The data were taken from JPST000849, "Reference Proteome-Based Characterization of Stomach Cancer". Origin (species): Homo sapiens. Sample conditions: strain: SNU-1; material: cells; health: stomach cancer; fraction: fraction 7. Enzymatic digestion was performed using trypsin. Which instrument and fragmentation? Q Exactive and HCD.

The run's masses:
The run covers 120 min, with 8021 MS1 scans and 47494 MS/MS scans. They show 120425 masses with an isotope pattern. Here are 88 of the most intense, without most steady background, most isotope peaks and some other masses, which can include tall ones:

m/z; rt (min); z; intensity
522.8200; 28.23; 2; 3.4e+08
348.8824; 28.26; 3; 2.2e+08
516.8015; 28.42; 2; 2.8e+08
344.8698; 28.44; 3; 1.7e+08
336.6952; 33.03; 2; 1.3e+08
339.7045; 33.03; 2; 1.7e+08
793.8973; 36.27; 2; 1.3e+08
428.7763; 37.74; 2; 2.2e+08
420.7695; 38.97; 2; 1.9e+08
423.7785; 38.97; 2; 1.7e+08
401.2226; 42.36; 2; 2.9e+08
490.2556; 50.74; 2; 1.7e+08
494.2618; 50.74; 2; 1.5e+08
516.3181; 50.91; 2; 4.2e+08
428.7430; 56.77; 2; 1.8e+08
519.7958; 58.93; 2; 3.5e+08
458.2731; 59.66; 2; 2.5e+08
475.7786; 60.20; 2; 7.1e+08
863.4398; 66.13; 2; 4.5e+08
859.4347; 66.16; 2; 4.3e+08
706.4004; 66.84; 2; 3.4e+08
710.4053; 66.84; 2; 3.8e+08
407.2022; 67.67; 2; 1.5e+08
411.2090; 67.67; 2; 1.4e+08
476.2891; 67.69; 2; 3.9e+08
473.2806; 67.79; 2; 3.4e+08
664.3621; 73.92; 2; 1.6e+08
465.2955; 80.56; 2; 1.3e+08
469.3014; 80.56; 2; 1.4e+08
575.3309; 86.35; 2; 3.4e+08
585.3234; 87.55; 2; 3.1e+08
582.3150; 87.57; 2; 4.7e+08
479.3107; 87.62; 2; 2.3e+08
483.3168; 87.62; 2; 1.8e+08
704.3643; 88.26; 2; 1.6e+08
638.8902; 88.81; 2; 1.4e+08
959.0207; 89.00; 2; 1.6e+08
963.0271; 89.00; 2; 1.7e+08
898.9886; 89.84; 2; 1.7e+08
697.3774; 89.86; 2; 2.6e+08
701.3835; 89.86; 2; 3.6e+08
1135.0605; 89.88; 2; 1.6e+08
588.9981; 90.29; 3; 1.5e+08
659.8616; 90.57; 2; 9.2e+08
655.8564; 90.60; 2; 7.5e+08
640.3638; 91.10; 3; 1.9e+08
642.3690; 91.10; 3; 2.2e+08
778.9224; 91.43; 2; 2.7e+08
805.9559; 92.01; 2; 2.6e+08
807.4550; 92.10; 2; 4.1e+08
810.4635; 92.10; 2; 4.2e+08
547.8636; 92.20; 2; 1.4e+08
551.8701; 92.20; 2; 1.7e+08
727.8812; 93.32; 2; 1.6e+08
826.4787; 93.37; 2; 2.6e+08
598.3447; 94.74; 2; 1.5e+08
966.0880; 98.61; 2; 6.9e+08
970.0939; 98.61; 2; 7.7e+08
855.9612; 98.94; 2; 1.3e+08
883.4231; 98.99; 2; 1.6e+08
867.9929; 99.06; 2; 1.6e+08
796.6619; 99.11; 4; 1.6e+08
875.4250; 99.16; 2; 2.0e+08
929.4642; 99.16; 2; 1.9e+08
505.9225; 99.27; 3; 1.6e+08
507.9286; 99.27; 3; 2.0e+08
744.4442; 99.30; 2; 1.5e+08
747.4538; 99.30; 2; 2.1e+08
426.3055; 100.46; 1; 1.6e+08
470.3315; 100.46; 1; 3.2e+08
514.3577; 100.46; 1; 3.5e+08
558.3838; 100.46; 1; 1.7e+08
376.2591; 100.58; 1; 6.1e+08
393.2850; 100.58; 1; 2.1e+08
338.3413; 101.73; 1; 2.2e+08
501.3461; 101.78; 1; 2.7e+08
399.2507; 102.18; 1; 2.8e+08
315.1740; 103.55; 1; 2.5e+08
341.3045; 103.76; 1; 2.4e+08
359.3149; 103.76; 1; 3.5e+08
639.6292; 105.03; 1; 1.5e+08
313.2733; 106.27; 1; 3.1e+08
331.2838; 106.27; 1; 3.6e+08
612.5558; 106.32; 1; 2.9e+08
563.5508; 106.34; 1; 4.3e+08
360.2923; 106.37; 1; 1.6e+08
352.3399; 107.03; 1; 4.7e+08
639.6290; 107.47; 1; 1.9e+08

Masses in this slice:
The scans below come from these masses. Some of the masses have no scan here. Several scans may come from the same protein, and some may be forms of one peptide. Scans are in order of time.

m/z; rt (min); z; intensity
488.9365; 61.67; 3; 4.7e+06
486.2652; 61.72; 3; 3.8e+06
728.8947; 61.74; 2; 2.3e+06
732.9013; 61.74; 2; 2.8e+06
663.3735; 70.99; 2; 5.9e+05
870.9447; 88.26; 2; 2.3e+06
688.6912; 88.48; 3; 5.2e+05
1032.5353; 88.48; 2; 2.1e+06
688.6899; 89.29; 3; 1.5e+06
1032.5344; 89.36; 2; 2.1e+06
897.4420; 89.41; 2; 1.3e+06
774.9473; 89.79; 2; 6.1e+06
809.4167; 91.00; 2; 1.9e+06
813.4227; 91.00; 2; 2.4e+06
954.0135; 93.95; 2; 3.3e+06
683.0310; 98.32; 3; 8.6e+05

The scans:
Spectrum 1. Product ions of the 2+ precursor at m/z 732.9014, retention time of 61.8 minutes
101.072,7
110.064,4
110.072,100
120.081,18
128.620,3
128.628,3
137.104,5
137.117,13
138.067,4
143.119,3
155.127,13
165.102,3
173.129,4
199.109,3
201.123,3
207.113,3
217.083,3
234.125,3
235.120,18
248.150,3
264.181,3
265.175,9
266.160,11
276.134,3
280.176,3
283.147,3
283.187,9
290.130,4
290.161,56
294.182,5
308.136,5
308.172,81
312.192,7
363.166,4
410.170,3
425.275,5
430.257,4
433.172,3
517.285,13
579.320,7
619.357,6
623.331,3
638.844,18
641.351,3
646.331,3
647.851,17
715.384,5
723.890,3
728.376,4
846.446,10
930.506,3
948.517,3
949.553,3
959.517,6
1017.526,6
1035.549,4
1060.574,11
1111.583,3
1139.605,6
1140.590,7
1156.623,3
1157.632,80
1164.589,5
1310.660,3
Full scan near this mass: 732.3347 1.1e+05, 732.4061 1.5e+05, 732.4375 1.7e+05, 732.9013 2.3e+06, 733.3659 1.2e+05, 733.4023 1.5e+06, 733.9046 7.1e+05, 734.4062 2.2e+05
Proposed sequence: GIHPTIISESFQK[Label:13C(6)15N(2)] (99%)
Ion assignments: 101.072: imm. Q, 110.072: imm. H, 120.081: imm. F, 137.117: y1-H2O+, 143.119: a2+, 155.127: y1+, 173.129: IS-CO internal, 199.109: PT internal, 201.123: IS internal, 217.083: SE internal, 235.120: HP internal, 265.175: y2-H2O+, 266.160: y2-NH3+, 276.134: FQ internal, 280.176: a3+, 283.187: y2+, 290.161: b3-H2O+, 294.182: PTI-H2O internal, 308.172: b3+, 312.192: PTI internal, 363.166: SFQ internal, 425.275: PTII internal, 430.257: y3+, 517.285: y4+, 579.320: y10++, 619.357: b6+, 638.844: y11-H2O++, 641.351: PTIISE internal, 646.331: y5+, 647.851: y11++, 723.890: parent-H2O++, 846.446: y7+, 930.506: b9-H2O+, 948.517: b9+, 959.517: y8+, 1017.526: b10-H2O+, 1035.549: b10+, 1060.574: y9+, 1140.590: y10-NH3+, 1157.632: y10+, 1310.660: b12+

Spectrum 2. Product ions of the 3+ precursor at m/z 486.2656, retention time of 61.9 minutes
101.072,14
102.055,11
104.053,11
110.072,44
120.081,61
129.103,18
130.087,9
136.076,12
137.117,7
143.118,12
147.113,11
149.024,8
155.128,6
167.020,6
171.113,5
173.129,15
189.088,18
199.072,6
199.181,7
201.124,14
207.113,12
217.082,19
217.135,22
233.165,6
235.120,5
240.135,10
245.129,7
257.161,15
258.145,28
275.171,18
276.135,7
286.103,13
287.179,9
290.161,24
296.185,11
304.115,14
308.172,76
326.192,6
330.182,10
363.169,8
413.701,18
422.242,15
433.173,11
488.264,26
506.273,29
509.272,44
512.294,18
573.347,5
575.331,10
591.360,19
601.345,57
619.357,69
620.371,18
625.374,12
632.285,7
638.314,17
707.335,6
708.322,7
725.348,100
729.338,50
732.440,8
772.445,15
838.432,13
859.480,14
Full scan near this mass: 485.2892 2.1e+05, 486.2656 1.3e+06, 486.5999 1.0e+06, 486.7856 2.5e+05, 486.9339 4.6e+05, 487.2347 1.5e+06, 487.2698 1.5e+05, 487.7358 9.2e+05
Relative to scan 1, the neutral mass is about 8.01 Da lighter. Recurring here: that scan's b3+ and b6+. Moved by the same mass: that scan's y1+ to 147.113, y2+ to 275.171, y3+ to 422.242, y4+ to 509.272, y5+ to 638.314.
Proposed sequence: GIHPTIISESFQK (99%)
Ion assignments: 101.072: imm. Q, 102.055: imm. E, 110.072: imm. H, 120.081: imm. F, 129.103: y1-H2O+, 130.087: y1-NH3+, 143.118: a2+, 147.113: y1+, 171.113: b2+, 173.129: IS-CO internal, 189.088: SE-CO internal, 199.072: SE-H2O internal, 201.124: IS internal, 217.082: SE internal, 235.120: HP internal, 257.161: y2-H2O+, 258.145: y2-NH3+, 275.171: y2+, 276.135: FQ internal, 286.103: SES-H2O internal, 290.161: b3-H2O+, 304.115: SES internal, 308.172: b3+, 363.169: SFQ internal, 422.242: y3+, 488.264: b5-H2O+, 506.273: b5+, 509.272: y4+, 591.360: a6+, 601.345: b6-H2O+, 619.357: b6+, 638.314: y5+, 707.335: y6-H2O+, 708.322: y6-NH3+, 725.348: y6+, 732.440: b7+, 838.432: y7+

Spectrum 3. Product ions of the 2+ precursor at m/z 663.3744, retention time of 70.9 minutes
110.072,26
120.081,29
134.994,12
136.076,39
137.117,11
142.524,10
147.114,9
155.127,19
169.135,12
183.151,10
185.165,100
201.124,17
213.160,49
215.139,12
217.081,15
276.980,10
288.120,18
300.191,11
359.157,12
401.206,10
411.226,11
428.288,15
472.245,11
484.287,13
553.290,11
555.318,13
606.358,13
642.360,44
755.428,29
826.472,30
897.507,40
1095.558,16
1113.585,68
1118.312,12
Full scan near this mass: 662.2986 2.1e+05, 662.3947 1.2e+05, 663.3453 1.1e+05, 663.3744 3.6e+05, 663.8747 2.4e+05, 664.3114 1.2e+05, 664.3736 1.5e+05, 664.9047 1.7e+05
Proposed sequence: VLSEAAISASLEK[Label:13C(6)15N(2)] (99%)
Ion assignments: 137.117: y1-H2O+, 155.127: y1+, 185.165: a2+, 201.124: LS internal, 213.160: b2+, 217.081: SE internal, 288.120: SEA internal, 300.191: b3+, 359.157: SEAA internal, 411.226: b4-H2O+, 484.287: y4+, 553.290: b6-H2O+, 555.318: y5+, 642.360: y6+, 755.428: y7+, 826.472: y8+, 897.507: y9+, 1095.558: y11-H2O+, 1113.585: y11+

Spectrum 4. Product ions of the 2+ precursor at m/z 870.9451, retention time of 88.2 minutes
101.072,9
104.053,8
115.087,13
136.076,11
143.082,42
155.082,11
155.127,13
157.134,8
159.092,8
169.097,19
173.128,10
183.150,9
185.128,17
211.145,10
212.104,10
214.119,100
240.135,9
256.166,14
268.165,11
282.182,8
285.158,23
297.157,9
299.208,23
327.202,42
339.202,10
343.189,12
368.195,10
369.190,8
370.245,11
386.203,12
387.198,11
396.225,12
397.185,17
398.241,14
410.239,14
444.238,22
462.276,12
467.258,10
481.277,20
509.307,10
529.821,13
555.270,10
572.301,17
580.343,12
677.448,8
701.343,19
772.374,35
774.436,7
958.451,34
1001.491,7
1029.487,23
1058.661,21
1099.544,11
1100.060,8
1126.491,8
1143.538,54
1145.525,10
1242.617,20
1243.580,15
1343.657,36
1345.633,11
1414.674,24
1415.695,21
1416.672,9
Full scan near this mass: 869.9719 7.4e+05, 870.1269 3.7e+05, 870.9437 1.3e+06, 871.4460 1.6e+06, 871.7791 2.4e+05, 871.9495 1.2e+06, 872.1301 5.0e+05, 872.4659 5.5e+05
Proposed sequence: AAALATVNAWAEQTGMK[Label:13C(6)15N(2)] (99%)
Ion assignments: 101.072: imm. Q, 104.053: imm. M, 115.087: a2+, 143.082: b2+, 155.127: y1+, 157.134: AL-CO internal, 159.092: imm. W, 185.128: AL internal, 214.119: b3+, 256.166: AAL internal, 285.158: VNA internal, 299.208: a4+, 327.202: b4+, 343.189: y3+, 370.245: a5+, 386.203: ATVN internal, 398.241: b5+, 444.238: y4+, 481.277: b6-H2O+, 555.270: y5-NH3+, 572.301: y5+, 580.343: b7-H2O+, 701.343: y6+, 772.374: y7+, 958.451: y8+, 1029.487: y9+, 1143.538: y10+, 1242.617: y11+, 1343.657: y12+, 1414.674: y13+

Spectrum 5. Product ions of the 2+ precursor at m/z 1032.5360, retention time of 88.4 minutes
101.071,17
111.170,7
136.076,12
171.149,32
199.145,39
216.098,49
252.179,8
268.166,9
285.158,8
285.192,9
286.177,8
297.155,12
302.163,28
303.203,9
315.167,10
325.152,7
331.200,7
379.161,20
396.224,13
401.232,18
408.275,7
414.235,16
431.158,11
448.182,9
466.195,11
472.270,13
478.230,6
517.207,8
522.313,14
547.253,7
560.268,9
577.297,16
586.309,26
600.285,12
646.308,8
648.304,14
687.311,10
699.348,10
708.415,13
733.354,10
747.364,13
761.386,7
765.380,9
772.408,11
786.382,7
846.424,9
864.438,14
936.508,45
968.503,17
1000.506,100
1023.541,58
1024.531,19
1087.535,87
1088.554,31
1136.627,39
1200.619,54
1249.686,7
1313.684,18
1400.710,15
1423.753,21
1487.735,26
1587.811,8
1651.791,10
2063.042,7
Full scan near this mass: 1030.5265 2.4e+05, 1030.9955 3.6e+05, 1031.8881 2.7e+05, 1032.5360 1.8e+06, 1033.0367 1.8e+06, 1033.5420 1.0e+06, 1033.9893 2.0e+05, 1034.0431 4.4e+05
Proposed sequence: VVSQYSSLLSPMSVNAVM[Oxidation]K[Label:13C(6)15N(2)] (99%)
Ion assignments: 101.071: imm. Q, 136.076: imm. Y, 171.149: a2+, 199.145: b2+, 216.098: SQ internal, 268.166: b3-H2O+, 285.158: VNA internal, 286.177: b3+, 297.155: VSQ-H2O internal, 302.163: y2+, 315.167: VSQ internal, 379.161: SQY internal, 396.224: b4-H2O+, 401.232: y3+, 414.235: b4+, 466.195: SQYS internal, 472.270: y4+, 478.230: VSQY internal, 522.313: y5-CH4SO+, 560.268: b5-NH3+, 577.297: b5+, 586.309: y5+, 646.308: b6-H2O+, 708.415: y7-CH4SO+, 733.354: b7-H2O+, 772.408: y7+, 846.424: b8-H2O+, 864.438: b8+, 936.508: y9-CH4SO+, 1000.506: y9+, 1023.541: parent-H2O++, 1087.535: y10+, 1136.627: y11-CH4SO+, 1200.619: y11+, 1313.684: y12+, 1400.710: y13+

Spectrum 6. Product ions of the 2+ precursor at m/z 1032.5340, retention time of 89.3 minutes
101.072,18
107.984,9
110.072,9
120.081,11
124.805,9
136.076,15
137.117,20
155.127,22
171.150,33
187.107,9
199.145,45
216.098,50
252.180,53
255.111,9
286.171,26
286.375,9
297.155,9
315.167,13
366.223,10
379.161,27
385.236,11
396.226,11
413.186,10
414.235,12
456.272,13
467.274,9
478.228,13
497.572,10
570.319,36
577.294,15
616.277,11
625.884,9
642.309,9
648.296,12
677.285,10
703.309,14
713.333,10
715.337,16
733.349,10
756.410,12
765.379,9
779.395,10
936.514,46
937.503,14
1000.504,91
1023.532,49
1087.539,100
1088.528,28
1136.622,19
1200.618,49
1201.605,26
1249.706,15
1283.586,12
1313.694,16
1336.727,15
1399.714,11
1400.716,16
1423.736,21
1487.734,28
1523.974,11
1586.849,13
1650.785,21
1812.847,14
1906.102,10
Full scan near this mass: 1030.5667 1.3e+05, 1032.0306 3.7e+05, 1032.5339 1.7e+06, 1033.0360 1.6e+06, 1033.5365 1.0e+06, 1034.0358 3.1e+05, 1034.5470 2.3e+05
The same precursor as scan 5. A modification may sit on another residue here, which would move the fragments between the two sites. Recurring here: that scan's b3+, b4+, b5+, y9+, y10+, y11+, y12+ and y13+.
Proposed sequence: VVSQYSSLLSPM[Oxidation]SVNAVMK[Label:13C(6)15N(2)] (99%)
Ion assignments: 101.072: imm. Q, 136.076: imm. Y, 137.117: y1-H2O+, 155.127: y1+, 171.150: a2+, 187.107: VS internal, 199.145: b2+, 216.098: SQ internal, 286.171: b3+, 297.155: VSQ-H2O internal, 315.167: VSQ internal, 379.161: SQY internal, 385.236: y3+, 396.226: b4-H2O+, 414.235: b4+, 456.272: y4+, 478.228: VSQY internal, 570.319: y5+, 577.294: b5+, 616.277: PM[Oxidation]SVNA internal, 733.349: b7-H2O+, 756.410: y7+, 1000.504: y9+, 1023.532: parent-H2O++, 1087.539: y10+, 1136.622: y11-CH4SO+, 1200.618: y11+, 1249.706: y12-CH4SO+, 1313.694: y12+, 1400.716: y13+

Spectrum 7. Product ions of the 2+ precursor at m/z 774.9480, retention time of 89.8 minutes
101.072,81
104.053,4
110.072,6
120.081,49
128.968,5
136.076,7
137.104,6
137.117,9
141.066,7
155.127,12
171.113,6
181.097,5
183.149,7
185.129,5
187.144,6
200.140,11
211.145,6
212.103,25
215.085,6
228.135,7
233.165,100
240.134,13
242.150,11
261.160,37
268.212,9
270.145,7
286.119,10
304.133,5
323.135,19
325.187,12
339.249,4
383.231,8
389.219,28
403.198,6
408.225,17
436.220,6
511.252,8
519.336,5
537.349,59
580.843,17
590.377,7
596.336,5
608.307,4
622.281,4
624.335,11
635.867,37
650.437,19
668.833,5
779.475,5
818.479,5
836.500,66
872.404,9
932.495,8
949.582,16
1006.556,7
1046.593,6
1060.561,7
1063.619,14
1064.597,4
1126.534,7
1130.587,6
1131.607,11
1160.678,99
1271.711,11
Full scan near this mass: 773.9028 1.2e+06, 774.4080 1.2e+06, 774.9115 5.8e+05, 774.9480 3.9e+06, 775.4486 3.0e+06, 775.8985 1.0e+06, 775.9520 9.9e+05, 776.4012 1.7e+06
Proposed sequence: FIQPNIGELPTALK[Label:13C(6)15N(2)] (99%)
Ion assignments: 101.072: imm. Q, 120.081: imm. F, 137.117: y1-H2O+, 155.127: y1+, 171.113: IG internal, 183.149: LP-CO internal, 185.129: AL internal, 200.140: NI-CO internal, 211.145: LP internal, 212.103: PN internal, 228.135: NI internal, 233.165: a2+, 242.150: IQ internal, 261.160: b2+, 268.212: y2+, 270.145: PTA internal, 325.187: PNI internal, 339.249: y3+, 383.231: LPTA internal, 389.219: b3+, 511.252: PNIGE internal, 519.336: y5-H2O+, 537.349: y5+, 580.843: y11++, 624.335: PNIGEL internal, 635.867: y12-H2O++, 650.437: y6+, 779.475: y7+, 836.500: y8+, 949.582: y9+, 1046.593: y10-NH3+, 1063.619: y10+, 1160.678: y11+, 1271.711: y12-NH3+

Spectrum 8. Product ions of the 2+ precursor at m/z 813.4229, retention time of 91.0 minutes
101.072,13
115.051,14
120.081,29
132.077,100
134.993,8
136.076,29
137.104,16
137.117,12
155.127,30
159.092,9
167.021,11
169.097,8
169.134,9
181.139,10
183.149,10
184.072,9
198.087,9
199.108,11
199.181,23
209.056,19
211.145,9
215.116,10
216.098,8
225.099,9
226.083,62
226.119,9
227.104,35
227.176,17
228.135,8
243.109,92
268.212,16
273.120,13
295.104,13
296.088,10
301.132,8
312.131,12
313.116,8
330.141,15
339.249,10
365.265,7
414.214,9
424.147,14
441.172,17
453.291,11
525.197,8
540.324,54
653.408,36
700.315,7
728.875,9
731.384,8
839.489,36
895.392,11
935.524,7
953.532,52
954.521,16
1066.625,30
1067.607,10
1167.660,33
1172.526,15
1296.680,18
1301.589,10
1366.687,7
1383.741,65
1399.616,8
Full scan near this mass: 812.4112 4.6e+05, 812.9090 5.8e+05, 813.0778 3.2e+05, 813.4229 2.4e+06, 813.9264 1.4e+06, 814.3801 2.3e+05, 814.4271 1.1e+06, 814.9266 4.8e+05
Proposed sequence: NQSETLNWLSNAIK[Label:13C(6)15N(2)] (99%)
Ion assignments: 101.072: imm. Q, 137.117: y1-H2O+, 155.127: y1+, 159.092: imm. W, 198.087: QS-H2O internal, 215.116: a2+, 216.098: QS internal, 225.099: b2-H2O+, 226.083: b2-NH3+, 228.135: LN internal, 243.109: b2+, 268.212: y2+, 273.120: SNA internal, 301.132: NW internal, 312.131: b3-H2O+, 313.116: b3-NH3+, 330.141: b3+, 339.249: y3+, 414.214: LNW internal, 441.172: b4-H2O+, 453.291: y4+, 540.324: y5+, 653.408: y6+, 839.489: y7+, 935.524: y8-H2O+, 953.532: y8+, 1066.625: y9+, 1167.660: y10+, 1383.741: y12+

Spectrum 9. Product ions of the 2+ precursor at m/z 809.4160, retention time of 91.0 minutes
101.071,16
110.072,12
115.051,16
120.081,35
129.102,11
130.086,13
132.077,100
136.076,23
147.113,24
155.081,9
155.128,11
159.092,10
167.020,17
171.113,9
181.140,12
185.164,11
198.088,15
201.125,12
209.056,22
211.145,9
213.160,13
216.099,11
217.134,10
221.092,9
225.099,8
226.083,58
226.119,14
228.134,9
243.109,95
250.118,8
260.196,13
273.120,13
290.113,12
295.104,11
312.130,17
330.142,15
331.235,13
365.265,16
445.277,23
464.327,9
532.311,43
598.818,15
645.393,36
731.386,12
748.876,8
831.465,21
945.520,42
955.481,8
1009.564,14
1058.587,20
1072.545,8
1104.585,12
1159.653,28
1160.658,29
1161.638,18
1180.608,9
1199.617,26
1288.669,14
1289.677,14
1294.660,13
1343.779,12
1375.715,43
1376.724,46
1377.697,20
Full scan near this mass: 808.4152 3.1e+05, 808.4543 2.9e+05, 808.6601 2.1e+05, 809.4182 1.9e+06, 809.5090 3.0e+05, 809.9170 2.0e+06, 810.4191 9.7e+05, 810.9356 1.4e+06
Compared with scan 8, this peptide measures about 8.01 Da lighter. Recurring here: scan 8's b2+ and b3+. Shifted by that mass: that scan's y1+ to 147.113, y2+ to 260.196, y3+ to 331.235, y4+ to 445.277, y5+ to 532.311.
Proposed sequence: NQSETLNWLSNAIK (99%)
Ion assignments: 101.071: imm. Q, 129.102: y1-H2O+, 130.086: y1-NH3+, 147.113: y1+, 159.092: imm. W, 198.088: QS-H2O internal, 201.125: LS internal, 216.099: QS internal, 225.099: b2-H2O+, 226.083: b2-NH3+, 228.134: LN internal, 243.109: b2+, 260.196: y2+, 273.120: SNA internal, 312.130: b3-H2O+, 330.142: b3+, 331.235: y3+, 445.277: y4+, 532.311: y5+, 645.393: y6+, 831.465: y7+, 945.520: y8+, 1058.587: y9+, 1159.653: y10+, 1160.658: y10+ isotope, 1288.669: y11+, 1289.677: y11+ isotope, 1375.715: y12+, 1376.724: y12+ isotope

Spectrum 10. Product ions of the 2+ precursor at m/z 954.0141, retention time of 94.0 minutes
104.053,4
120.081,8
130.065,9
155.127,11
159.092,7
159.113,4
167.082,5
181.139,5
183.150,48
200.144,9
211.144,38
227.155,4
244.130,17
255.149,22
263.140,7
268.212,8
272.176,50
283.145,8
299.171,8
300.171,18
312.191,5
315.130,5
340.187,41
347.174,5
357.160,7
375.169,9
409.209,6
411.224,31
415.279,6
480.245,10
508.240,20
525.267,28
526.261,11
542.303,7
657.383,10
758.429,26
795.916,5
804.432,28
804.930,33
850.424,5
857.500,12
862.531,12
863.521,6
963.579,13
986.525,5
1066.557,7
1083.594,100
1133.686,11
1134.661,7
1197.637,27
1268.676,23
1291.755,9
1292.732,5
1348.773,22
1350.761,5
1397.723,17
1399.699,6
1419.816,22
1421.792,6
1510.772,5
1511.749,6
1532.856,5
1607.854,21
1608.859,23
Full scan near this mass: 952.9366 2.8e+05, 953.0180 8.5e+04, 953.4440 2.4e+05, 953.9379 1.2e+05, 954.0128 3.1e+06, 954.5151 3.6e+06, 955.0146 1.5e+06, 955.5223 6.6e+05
Proposed sequence: WLPLEANPEVTNQFLK[Label:13C(6)15N(2)] (99%)
Ion assignments: 120.081: imm. F, 155.127: y1+, 159.092: imm. W, 183.150: LP-CO internal, 211.144: LP internal, 268.212: y2+, 272.176: a2+, 300.171: b2+, 315.130: EAN internal, 340.187: PLE internal, 411.224: PLEA internal, 415.279: y3+, 525.267: PLEAN internal, 542.303: y9++, 657.383: y5+, 758.429: y6+, 795.916: y14-NH3++, 804.432: y14++, 804.930: y14++ isotope, 857.500: y7+, 1083.594: y9+, 1197.637: y10+, 1268.676: y11+, 1397.723: y12+, 1607.854: y14+, 1608.859: y14+ isotope

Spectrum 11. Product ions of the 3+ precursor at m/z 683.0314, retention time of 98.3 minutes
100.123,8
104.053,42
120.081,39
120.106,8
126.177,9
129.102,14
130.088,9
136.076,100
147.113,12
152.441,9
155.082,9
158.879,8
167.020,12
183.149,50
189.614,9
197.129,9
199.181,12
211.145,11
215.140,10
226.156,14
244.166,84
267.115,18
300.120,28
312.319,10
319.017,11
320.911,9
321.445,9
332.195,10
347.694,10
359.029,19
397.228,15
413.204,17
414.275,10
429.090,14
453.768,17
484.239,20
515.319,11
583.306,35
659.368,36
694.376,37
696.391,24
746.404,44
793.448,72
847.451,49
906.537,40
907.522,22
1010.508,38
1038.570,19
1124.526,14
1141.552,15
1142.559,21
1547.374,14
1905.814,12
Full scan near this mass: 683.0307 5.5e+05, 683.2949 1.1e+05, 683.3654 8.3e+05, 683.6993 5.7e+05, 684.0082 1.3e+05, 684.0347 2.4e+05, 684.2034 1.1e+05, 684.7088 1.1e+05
Proposed sequence: PLPSDIAVIMYTSGSTGLPK (99%)
Ion assignments: 104.053: imm. M, 129.102: y1-H2O+, 130.088: y1-NH3+, 136.076: imm. Y, 147.113: y1+, 183.149: a2+, 211.145: b2+, 226.156: y2-H2O+, 244.166: y2+, 300.120: PSD internal, 413.204: LPSD internal, 414.275: y4+, 484.239: PSDIA internal, 515.319: y5+, 583.306: PSDIAV internal, 659.368: y7+, 694.376: b7+, 746.404: y8+, 793.448: b8+, 847.451: y9+, 906.537: b9+, 1010.508: y10+, 1124.526: y11-NH3+, 1141.552: y11+

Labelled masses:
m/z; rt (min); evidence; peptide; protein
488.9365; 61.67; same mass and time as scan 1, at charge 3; GIHPTIISESFQK[Label:13C(6)15N(2)]; CCT4
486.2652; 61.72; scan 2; GIHPTIISESFQK; CCT4
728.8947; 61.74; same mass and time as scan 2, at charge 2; GIHPTIISESFQK; CCT4
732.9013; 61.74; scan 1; GIHPTIISESFQK[Label:13C(6)15N(2)]; CCT4
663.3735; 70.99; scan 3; VLSEAAISASLEK[Label:13C(6)15N(2)]; ACSL3
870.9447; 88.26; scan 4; AAALATVNAWAEQTGMK[Label:13C(6)15N(2)]; CKAP5
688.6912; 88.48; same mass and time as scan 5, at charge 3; VVSQYSSLLSPMSVNAVM[Oxidation]K[Label:13C(6)15N(2)]; CCT4
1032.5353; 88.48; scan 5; VVSQYSSLLSPMSVNAVM[Oxidation]K[Label:13C(6)15N(2)]; CCT4
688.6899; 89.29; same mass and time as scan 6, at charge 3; VVSQYSSLLSPM[Oxidation]SVNAVMK[Label:13C(6)15N(2)]; CCT4
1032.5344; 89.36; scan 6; VVSQYSSLLSPM[Oxidation]SVNAVMK[Label:13C(6)15N(2)]; CCT4
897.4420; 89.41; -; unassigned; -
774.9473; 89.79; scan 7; FIQPNIGELPTALK[Label:13C(6)15N(2)]; CKAP5
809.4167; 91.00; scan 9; NQSETLNWLSNAIK; CKAP5
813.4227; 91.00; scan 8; NQSETLNWLSNAIK[Label:13C(6)15N(2)]; CKAP5
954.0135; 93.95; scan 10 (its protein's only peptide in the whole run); WLPLEANPEVTNQFLK[Label:13C(6)15N(2)]; UCHL3 (rests on one peptide)
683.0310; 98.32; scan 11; PLPSDIAVIMYTSGSTGLPK; ACSL3

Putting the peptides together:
- Scans 1, 2, 5 and 6: 2 peptides of T-complex protein 1 subunit delta (CCT4, P50991). These scans cover residues 127-139 and 175-193 of its 539 residues.
- Scans 3 and 11: 2 peptides of Fatty acid CoA ligase Acsl3 (ACSL3, O95573). These scans cover residues 276-295 and 661-673 of its 720 residues.
- Scans 4, 7, 8 and 9: 3 peptides of Cytoskeleton-associated protein 5 (CKAP5, Q14008). These scans cover residues 731-744, 893-906 and 959-975 of its 2032 residues.